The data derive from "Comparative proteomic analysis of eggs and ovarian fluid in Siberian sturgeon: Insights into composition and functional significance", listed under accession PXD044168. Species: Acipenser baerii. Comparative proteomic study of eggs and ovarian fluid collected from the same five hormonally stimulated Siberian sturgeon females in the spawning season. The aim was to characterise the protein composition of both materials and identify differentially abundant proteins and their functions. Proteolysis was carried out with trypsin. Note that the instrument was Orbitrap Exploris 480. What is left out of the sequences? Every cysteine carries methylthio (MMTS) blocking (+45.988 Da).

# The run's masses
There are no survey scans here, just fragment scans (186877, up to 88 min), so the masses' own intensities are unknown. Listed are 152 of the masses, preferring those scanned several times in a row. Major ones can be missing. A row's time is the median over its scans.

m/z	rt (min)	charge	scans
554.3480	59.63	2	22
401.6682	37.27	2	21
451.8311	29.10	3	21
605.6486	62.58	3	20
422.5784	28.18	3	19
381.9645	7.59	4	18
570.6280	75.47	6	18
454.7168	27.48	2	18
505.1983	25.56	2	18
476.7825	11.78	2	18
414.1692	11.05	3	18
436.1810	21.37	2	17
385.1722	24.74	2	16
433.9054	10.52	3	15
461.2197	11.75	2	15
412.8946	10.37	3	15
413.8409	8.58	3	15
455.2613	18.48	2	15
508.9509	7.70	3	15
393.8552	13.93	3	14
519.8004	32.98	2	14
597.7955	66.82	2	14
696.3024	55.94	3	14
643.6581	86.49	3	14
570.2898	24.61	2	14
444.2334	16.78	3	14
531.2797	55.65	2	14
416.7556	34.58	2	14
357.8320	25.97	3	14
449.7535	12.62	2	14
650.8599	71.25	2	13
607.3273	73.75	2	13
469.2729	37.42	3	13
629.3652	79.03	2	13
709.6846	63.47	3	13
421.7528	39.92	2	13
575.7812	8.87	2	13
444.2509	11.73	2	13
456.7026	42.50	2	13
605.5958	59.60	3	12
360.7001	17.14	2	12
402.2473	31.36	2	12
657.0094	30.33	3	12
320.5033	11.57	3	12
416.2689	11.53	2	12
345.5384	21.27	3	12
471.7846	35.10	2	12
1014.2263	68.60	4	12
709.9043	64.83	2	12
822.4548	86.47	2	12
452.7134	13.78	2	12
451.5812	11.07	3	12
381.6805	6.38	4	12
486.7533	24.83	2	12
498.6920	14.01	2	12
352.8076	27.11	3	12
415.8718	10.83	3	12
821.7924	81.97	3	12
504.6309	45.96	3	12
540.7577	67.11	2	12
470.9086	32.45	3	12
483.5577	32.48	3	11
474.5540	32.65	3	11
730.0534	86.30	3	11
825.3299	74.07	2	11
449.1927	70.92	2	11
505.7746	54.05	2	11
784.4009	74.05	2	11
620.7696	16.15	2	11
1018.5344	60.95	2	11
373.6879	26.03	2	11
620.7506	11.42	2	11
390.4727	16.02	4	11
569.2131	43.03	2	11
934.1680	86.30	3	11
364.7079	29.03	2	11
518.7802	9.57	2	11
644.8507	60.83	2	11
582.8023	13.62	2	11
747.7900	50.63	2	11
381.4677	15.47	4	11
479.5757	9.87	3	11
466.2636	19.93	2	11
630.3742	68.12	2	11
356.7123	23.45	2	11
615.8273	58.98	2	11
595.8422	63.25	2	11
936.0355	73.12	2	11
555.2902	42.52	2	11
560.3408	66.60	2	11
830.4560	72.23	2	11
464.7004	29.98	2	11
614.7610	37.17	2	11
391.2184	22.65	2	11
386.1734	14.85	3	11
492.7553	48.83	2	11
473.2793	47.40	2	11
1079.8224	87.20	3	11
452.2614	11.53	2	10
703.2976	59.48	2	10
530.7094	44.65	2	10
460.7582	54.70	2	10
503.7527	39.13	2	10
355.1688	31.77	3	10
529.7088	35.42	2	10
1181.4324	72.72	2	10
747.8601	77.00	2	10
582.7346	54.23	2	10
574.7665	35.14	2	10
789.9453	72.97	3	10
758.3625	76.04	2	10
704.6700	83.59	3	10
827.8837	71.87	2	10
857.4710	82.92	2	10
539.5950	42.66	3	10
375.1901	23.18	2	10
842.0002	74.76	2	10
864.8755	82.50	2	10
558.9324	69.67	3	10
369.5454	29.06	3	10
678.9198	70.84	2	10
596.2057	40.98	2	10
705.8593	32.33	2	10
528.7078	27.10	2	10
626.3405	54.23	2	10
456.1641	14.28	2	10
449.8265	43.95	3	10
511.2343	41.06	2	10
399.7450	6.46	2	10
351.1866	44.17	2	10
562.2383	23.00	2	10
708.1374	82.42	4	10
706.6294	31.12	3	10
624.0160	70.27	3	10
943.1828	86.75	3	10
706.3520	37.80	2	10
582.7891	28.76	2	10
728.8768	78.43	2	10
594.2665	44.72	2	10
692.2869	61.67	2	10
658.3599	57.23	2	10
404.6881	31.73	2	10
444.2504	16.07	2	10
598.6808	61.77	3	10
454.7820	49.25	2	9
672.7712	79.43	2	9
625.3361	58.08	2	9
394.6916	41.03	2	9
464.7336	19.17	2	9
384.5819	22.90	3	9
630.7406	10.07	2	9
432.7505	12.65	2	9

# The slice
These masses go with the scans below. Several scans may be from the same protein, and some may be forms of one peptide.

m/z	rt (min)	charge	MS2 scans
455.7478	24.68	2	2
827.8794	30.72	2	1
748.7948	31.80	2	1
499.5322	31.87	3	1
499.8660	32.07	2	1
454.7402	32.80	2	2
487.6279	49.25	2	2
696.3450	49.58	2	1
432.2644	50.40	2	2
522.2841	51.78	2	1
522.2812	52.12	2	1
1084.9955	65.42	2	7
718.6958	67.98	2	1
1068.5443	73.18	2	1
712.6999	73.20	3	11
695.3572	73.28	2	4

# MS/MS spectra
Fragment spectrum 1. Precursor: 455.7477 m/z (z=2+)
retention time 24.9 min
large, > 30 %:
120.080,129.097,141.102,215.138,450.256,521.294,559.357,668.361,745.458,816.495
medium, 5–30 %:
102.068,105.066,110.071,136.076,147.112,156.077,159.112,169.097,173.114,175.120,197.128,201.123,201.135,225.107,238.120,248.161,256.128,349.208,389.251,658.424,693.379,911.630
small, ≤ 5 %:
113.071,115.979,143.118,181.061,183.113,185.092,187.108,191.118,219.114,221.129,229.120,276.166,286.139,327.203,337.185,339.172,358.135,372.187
Likeliest peptide: ELFATTTK
Chance of being right: 0.99
Ions assigned:
  147.112 y1
  248.161 y2
  349.208 y3
  450.256 y4
  521.294 y5
  668.361 y6
  372.187 b3-18
  215.138 a2
  120.080 imm F

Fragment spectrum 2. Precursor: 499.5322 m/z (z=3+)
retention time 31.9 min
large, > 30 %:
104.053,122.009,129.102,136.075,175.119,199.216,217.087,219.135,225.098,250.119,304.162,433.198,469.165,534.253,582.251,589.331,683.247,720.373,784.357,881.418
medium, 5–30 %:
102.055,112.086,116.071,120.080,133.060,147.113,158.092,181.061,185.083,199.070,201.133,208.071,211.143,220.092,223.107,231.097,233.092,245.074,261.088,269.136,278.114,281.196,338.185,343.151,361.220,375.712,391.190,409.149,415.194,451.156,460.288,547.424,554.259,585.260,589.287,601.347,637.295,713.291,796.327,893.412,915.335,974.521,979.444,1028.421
Likeliest peptide: DESHLMTCTEER
Chance of being right: 0.99
Ions assigned:
  175.119 y1
  304.162 y2
  433.198 y3
  534.253 y4
  683.247 y5
  915.335 y7
  1028.421 y8
  245.074 b2
  469.165 b4
  582.251 b5
  713.291 b6
  158.092 y1-17
  415.194 y3-18
  451.156 b4-18
  796.327 b7-18
  554.259 a5
  102.055 imm E
  104.053 imm M
  112.086 imm R-17

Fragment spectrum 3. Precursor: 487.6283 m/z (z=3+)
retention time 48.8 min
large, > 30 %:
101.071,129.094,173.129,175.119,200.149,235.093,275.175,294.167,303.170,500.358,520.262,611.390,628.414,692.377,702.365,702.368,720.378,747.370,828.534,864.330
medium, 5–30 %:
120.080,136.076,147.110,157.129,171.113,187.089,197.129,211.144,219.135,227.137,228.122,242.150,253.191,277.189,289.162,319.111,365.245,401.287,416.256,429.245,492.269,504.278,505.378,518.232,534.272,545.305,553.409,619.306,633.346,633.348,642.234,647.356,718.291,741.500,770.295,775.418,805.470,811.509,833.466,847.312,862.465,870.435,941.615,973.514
Likeliest peptide: RHPELSIQVILR
Chance of being right: 0.99
Ions assigned:
  175.119 y1
  401.287 y3
  500.358 y4
  628.414 y5
  741.500 y6
  828.534 y7
  941.615 y8
  294.167 b2
  520.262 b4
  633.346 b5
  720.378 b6
  833.466 b7
  611.390 y5-17
  811.509 y7-17
  702.368 b6-18
  492.269 a4
  805.470 a7
  101.071 imm Q

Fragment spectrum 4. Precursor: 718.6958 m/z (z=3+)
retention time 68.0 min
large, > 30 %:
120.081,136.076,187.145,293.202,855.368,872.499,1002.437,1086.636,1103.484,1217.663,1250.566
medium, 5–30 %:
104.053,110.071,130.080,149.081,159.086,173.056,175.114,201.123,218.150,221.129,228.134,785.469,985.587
Likeliest peptide: TTM(+15.99)TNEQLMTISAGFHLLK selected as M+2
Chance of being right: 0.50
Alternatives: TTM(+15.99)TN(+0.98)EQLMTISAGFHLLK selected as M+1 - 0.30; TTM(+15.99)TNEQ(+0.98)LMTISAGFHLLK selected as M+1 - 0.10
The 1 Da shift has two readings: isotope or deamidation.
Ions assigned under the best match:
  187.145 y3^2
  785.469 y7
  872.499 y8
  985.587 y9
  1086.636 y10
  1217.663 y11
  201.123 internal-IS
  104.053 imm M
  110.071 imm H
  120.081 imm F

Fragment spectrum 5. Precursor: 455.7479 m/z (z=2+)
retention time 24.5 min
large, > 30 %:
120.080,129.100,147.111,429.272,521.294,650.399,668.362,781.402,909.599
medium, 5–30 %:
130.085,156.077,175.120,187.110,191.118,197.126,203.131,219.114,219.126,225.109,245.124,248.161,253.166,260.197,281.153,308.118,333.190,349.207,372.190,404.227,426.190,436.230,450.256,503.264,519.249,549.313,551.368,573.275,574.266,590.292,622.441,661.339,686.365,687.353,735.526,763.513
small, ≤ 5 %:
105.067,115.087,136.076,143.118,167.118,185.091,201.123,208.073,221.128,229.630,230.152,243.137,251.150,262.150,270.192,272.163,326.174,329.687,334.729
Same precursor as scan 1 and at about the same time. Recurring here: scan 1's y1, y2, y3, y4, y5 and y6.
Likeliest peptide: ELFATTTK
Chance of being right: 0.99
Ions assigned:
  147.111 y1
  248.161 y2
  349.207 y3
  450.256 y4
  521.294 y5
  668.362 y6
  243.137 b2
  130.085 y1-17
  230.152 y2-18
  326.174 y6-17^2
  372.190 b3-18
  120.080 imm F

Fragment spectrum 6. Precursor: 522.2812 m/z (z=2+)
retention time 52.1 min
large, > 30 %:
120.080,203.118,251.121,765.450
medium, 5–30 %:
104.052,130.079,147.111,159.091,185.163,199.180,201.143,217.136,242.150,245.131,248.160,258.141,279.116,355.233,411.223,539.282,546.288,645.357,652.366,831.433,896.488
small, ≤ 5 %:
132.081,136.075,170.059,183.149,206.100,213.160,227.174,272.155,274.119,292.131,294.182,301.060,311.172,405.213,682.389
Likeliest peptide: FMLIQYTK
Chance of being right: 0.99
Ions assigned:
  147.111 y1
  248.160 y2
  411.223 y3
  539.282 y4
  652.366 y5
  765.450 y6
  896.488 y7
  279.116 b2
  251.121 a2
  199.180 internal-LI-28
  217.136 internal-ML-28
  227.174 internal-LI
  242.150 internal-IQ
  245.131 internal-ML
  292.131 internal-QY
  355.233 internal-LIQ
  405.213 internal-IQY
  104.052 imm M
  120.080 imm F
  136.075 imm Y

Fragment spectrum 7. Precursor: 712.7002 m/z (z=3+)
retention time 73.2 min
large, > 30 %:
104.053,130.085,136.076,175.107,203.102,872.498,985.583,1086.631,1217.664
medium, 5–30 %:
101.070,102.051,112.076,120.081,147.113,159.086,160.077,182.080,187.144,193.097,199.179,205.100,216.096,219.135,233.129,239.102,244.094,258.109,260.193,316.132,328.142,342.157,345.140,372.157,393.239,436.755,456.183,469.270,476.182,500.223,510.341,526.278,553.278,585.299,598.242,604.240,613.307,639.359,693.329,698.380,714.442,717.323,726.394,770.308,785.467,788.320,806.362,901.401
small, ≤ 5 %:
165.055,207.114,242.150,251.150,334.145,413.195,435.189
Likeliest peptide: TTMTNEQLMTISAGFHLLK
Chance of being right: 0.99
Ions assigned:
  147.113 y1
  260.193 y2
  187.144 y3^2
  510.341 y4
  714.442 y6
  785.467 y7
  393.239 y7^2
  872.498 y8
  436.755 y8^2
  985.583 y9
  1086.631 y10
  1217.664 y11
  203.102 b2
  334.145 b3
  435.189 b4
  130.085 y1-17
  316.132 b3-18
  788.320 b7-18
  901.401 b8-18
  175.107 a2
  216.096 internal-TN
  242.150 internal-QL
  244.094 internal-NE
  251.150 internal-HL
  258.109 internal-EQ
  342.157 internal-GFH
  345.140 internal-TNE
  413.195 internal-AGFH
  476.182 internal-MTNE
  101.070 imm Q
  104.053 imm M
  120.081 imm F

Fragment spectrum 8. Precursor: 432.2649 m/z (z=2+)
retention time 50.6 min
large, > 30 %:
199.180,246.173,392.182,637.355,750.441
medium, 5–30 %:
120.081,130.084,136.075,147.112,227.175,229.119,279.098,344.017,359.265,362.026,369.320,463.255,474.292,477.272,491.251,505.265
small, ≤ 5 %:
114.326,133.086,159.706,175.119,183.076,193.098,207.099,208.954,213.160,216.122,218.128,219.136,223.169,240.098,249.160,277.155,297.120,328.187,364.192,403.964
Likeliest peptide: LLYDLVK
Chance of being right: 0.98
Ions assigned:
  147.112 y1
  359.265 y3
  474.292 y4
  637.355 y5
  750.441 y6
  227.175 b2
  505.265 b4
  130.084 y1-17
  199.180 a2
  477.272 a4
  213.160 internal-LV
  229.119 internal-DL
  249.160 internal-LY-28
  277.155 internal-LY
  279.098 internal-YD
  328.187 internal-DLV
  392.182 internal-LYD
  491.251 internal-YDLV
  136.075 imm Y

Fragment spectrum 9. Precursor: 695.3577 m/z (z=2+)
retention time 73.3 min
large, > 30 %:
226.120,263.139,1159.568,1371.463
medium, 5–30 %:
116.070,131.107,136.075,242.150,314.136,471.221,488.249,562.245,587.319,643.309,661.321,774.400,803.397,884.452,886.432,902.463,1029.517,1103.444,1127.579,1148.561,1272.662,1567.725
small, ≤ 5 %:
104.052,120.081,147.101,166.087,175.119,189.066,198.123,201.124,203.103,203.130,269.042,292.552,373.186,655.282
Likeliest peptide: IQPDTTFVPQPF
Chance of being right: 0.85
Ions assigned:
  166.087 y1
  263.139 y2
  488.249 y4
  587.319 y5
  1148.561 y10
  242.150 b2
  803.397 b7
  902.463 b8
  1127.579 b10
  373.186 y3-18
  471.221 y4-17
  884.452 b8-18
  198.123 internal-QP-28
  203.103 internal-TT
  226.120 internal-QP
  314.136 internal-PDT
  661.321 internal-PDTTFV
  120.081 imm F

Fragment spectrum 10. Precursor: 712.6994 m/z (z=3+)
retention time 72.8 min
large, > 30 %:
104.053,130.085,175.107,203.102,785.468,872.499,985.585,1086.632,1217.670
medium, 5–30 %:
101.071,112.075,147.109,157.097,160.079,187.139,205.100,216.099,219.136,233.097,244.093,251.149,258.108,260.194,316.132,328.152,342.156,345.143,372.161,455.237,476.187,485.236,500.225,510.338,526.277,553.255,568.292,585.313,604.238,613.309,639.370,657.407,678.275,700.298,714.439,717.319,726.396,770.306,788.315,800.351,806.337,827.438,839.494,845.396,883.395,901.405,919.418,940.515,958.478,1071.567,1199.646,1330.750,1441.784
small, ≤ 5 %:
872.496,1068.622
The same precursor as scan 7 and at about the same time. Shared peaks include that scan's y2, y4, y6, y7, y8, y9, y10 and y11.
Likeliest peptide: TTMTNEQLMTISAGFHLLK
Chance of being right: 0.99
Ions assigned:
  260.194 y2
  510.338 y4
  657.407 y5
  714.439 y6
  785.468 y7
  872.499 y8
  985.585 y9
  1086.632 y10
  1217.670 y11
  1330.750 y12
  203.102 b2
  678.275 b6
  806.337 b7
  919.418 b8
  130.085 y1-17
  1068.622 y10-18
  1199.646 y11-18
  1441.784 y13-17
  958.478 y17-18^2
  316.132 b3-18
  788.315 b7-18
  901.405 b8-18
  175.107 a2
  205.100 internal-TM-28
  216.099 internal-TN
  233.097 internal-TM
  244.093 internal-NE
  251.149 internal-HL
  258.108 internal-EQ
  342.156 internal-GFH
  455.237 internal-GFHL
  485.236 internal-NEQL
  101.071 imm Q
  104.053 imm M

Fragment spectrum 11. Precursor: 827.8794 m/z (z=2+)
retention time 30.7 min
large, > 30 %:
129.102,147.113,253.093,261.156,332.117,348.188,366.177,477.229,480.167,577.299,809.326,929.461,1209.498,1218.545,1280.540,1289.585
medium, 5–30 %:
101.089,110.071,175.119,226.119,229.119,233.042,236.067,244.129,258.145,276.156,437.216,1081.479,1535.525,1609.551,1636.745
Likeliest peptide: DHLAHVQQMCAVEK
Chance of being right: 0.99
Ions assigned:
  147.113 y1
  276.156 y2
  1081.479 y9
  1218.545 y10
  1289.585 y11
  253.093 b2
  366.177 b3
  437.216 b4
  929.461 b8
  1209.498 b10
  1280.540 b11
  129.102 y1-18
  258.145 y2-18
  110.071 imm H

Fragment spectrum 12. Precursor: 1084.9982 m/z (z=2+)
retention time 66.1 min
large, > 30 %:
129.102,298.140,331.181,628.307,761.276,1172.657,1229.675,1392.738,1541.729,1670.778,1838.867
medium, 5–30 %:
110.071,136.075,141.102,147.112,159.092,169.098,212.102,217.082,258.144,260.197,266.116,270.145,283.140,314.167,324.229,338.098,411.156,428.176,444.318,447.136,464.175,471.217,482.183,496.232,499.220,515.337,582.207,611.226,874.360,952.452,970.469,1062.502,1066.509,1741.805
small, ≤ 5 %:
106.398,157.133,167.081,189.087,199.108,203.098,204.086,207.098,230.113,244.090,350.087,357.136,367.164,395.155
Likeliest peptide: TDNPAECYGGTEEQLALAIK
Chance of being right: 0.99
Ions assigned:
  147.112 y1
  260.197 y2
  444.318 y4
  1172.657 y11
  1229.675 y12
  1392.738 y13
  1541.729 y14
  1670.778 y15
  1741.805 y16
  1838.867 y17
  217.082 b2
  428.176 b4
  499.220 b5
  129.102 y1-18
  411.156 b4-17
  482.183 b5-17
  611.226 b6-17
  189.087 a2
  471.217 a5
  141.102 internal-PA-28
  169.098 internal-PA
  212.102 internal-NP
  283.140 internal-NPA
  298.140 internal-PAE
  350.087 internal-AEC
  447.136 internal-PAEC
  136.075 imm Y

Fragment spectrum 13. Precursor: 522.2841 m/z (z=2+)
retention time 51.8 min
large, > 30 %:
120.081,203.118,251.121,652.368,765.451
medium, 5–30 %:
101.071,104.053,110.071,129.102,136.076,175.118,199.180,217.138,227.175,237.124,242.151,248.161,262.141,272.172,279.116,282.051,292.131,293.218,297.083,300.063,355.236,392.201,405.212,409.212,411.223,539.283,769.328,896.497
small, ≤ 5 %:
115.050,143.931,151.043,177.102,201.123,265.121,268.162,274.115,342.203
The same precursor as scan 6 and at about the same time. Recurring here: scan 6's b2, y2, y3, y4, y5, y6 and y7.
Likeliest peptide: FMLIQYTK
Chance of being right: 0.99
Ions assigned:
  248.161 y2
  411.223 y3
  539.283 y4
  652.368 y5
  765.451 y6
  896.497 y7
  279.116 b2
  392.201 b3
  129.102 y1-18
  251.121 a2
  199.180 internal-LI-28
  227.175 internal-LI
  242.151 internal-IQ
  292.131 internal-QY
  355.236 internal-LIQ
  405.212 internal-IQY
  101.071 imm Q
  104.053 imm M
  120.081 imm F
  136.076 imm Y

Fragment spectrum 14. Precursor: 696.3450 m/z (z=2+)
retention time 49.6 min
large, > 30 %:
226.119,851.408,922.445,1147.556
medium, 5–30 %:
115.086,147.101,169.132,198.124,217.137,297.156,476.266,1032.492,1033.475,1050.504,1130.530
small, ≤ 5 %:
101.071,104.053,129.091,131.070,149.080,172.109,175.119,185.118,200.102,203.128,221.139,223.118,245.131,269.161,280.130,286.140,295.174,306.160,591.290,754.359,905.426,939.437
Likeliest peptide: IMPQAPYDGLMR
Chance of being right: 0.99
Ions assigned:
  175.119 y1
  306.160 y2
  476.266 y4
  591.290 y5
  754.359 y6
  851.408 y7
  922.445 y8
  1050.504 y9
  1147.556 y10
  245.131 b2
  905.426 y8-17
  1032.492 y9-18
  1033.475 y9-17
  1130.530 y10-17
  217.137 a2
  172.109 internal-QA-28
  198.124 internal-PQ-28
  200.102 internal-QA
  226.119 internal-PQ
  286.140 internal-DGL
  297.156 internal-PQA
  101.071 imm Q
  104.053 imm M

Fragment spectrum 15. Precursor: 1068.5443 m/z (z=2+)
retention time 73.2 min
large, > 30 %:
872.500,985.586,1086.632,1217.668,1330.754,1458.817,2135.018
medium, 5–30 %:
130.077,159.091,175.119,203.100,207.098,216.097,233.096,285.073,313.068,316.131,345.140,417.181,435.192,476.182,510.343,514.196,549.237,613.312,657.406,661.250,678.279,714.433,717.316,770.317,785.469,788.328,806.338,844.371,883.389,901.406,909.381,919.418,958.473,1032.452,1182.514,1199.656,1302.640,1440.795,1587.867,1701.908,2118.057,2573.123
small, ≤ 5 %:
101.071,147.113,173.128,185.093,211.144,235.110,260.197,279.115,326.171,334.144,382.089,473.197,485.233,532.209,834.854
The same neutral mass as scan 10, in a different charge state and at about the same time. Recurring here: that scan's y5, y6, y7, y8, y9, y10, y11 and y12.
Likeliest peptide: TTMTNEQLMTISAGFHLLK
Chance of being right: 0.99
Ions assigned:
  147.113 y1
  260.197 y2
  510.343 y4
  657.406 y5
  714.433 y6
  785.469 y7
  872.500 y8
  985.586 y9
  1086.632 y10
  1217.668 y11
  1330.754 y12
  1458.817 y13
  1587.867 y14
  1701.908 y15
  203.100 b2
  334.144 b3
  435.192 b4
  549.237 b5
  678.279 b6
  806.338 b7
  919.418 b8
  1199.656 y11-18
  1440.795 y13-18
  185.093 b2-18
  316.131 b3-18
  417.181 b4-18
  532.209 b5-17
  661.250 b6-17
  788.328 b7-18
  901.406 b8-18
  1032.452 b9-18
  216.097 internal-TN
  233.096 internal-TM
  345.140 internal-TNE
  473.197 internal-TNEQ
  476.182 internal-MTNE
  485.233 internal-NEQL
  101.071 imm Q

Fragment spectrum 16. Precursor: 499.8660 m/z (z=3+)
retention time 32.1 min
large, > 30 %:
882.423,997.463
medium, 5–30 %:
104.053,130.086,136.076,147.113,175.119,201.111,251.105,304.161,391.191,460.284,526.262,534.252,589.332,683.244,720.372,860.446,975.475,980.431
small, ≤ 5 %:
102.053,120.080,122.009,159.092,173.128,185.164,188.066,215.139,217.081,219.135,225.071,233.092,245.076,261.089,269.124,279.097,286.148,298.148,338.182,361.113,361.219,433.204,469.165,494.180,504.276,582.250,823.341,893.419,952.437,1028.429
Likeliest peptide: DESHLMTCTEER selected as M+1
Chance of being right: 0.99
Ions assigned:
  175.119 y1
  304.161 y2
  433.204 y3
  534.252 y4
  683.244 y5
  1028.429 y8
  245.076 b2
  469.165 b4
  582.250 b5
  286.148 y2-18
  217.081 a2
  104.053 imm M

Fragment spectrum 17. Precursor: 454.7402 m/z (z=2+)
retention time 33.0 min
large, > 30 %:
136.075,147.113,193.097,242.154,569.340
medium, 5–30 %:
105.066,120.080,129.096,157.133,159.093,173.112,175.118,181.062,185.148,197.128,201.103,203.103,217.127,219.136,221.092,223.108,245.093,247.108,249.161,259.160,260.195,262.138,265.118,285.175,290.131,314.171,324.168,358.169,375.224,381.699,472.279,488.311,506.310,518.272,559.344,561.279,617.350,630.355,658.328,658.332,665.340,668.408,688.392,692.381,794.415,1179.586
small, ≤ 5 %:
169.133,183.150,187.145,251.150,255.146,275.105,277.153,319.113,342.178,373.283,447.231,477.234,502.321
Likeliest peptide: GYEAILDK
Chance of being right: 0.99
Ions assigned:
  147.113 y1
  262.138 y2
  375.224 y3
  488.311 y4
  559.344 y5
  688.392 y6
  221.092 b2
  193.097 a2
  314.171 internal-EAI
  477.234 internal-YEAI
  136.075 imm Y

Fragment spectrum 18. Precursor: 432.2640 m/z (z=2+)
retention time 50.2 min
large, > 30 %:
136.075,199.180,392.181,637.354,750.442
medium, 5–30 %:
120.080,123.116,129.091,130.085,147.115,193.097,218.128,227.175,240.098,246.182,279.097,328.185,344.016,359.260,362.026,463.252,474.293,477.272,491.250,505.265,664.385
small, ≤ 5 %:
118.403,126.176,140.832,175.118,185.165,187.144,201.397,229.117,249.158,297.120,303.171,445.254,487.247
The same precursor as scan 8 and at about the same time. Shared peaks include that scan's b2, b4, y1, y3, y4, y5 and y6.
Likeliest peptide: LLYDLVK
Chance of being right: 0.99
Ions assigned:
  147.115 y1
  246.182 y2
  359.260 y3
  474.293 y4
  637.354 y5
  750.442 y6
  227.175 b2
  505.265 b4
  130.085 y1-17
  199.180 a2
  477.272 a4
  229.117 internal-DL
  279.097 internal-YD
  328.185 internal-DLV
  392.181 internal-LYD
  491.250 internal-YDLV
  136.075 imm Y

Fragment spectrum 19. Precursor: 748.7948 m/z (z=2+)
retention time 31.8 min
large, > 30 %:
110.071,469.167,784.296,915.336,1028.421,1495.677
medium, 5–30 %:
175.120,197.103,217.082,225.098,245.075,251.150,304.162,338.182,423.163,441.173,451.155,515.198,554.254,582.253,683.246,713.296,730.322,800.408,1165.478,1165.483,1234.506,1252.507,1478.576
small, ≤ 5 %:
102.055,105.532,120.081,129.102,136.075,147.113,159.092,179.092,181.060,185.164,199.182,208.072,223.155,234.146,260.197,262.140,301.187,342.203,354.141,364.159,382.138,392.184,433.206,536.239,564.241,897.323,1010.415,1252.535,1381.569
The same neutral mass as scan 2, in a different charge state and at about the same time. Shared peaks include that scan's b5, b6, y1, y2, y3, y5, y7 and y8.
Likeliest peptide: DESHLMTCTEER
Chance of being right: 0.99
Ions assigned:
  175.120 y1
  304.162 y2
  433.206 y3
  683.246 y5
  784.296 y6
  915.336 y7
  1028.421 y8
  1165.478 y9
  1252.507 y10
  1381.569 y11
  245.075 b2
  469.167 b4
  582.253 b5
  713.296 b6
  897.323 y7-18
  1010.415 y8-18
  1234.506 y10-18
  451.155 b4-18
  564.241 b5-18
  217.082 a2
  441.173 a4
  554.254 a5
  197.103 internal-SH-28
  223.155 internal-HL-28
  225.098 internal-SH
  251.150 internal-HL
  338.182 internal-SHL
  354.141 internal-ESH
  102.055 imm E
  110.071 imm H

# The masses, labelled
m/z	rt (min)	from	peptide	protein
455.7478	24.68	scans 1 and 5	ELFATTTK	Serum albumin 2 (A0A662YVA5)
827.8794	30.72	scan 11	DHLAHVQQMCAVEK	Serum albumin 2 (A0A662YVA5)
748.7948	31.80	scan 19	DESHLMTCTEER	Serum albumin 2 (A0A662YVA5)
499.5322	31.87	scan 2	DESHLMTCTEER	Serum albumin 2 (A0A662YVA5)
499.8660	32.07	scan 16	DESHLMTCTEER selected as M+1	Serum albumin 2 (A0A662YVA5)
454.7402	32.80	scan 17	GYEAILDK	Serum albumin 2 (A0A662YVA5)
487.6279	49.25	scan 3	RHPELSIQVILR	Serum albumin 2 (A0A662YVA5)
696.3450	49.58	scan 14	IMPQAPYDGLMR	Serum albumin 2 (A0A662YVA5)
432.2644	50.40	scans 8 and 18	LLYDLVK	Serum albumin 2 (A0A662YVA5)
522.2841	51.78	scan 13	FMLIQYTK	Serum albumin 2 (A0A662YVA5)
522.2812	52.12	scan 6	FMLIQYTK	Serum albumin 2 (A0A662YVA5)
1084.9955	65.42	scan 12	TDNPAECYGGTEEQLALAIK	Serum albumin 2 (A0A662YVA5)
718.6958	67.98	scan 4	TTM(+15.99)TNEQLMTISAGFHLLK selected as M+2 (uncertain)	Serum albumin 2 (A0A662YVA5)
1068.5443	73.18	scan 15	TTMTNEQLMTISAGFHLLK	Serum albumin 2 (A0A662YVA5)
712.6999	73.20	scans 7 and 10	TTMTNEQLMTISAGFHLLK	Serum albumin 2 (A0A662YVA5)
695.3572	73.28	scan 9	IQPDTTFVPQPF	Serum albumin 2 (A0A662YVA5)

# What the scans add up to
- Scans 1, 2, 3, 4, 5, 6, 7, 8, 9, 10, 11, 12, 13, 14, 15, 16, 17, 18 and 19: 11 peptides of Serum albumin 2 (EOD39_11471, A0A662YVA5, Acipenser ruthenus). These scans cover residues 401-412, 416-423, 427-460, 470-489, 505-516, 555-566, 584-598 and 601-619 of its 690 residues.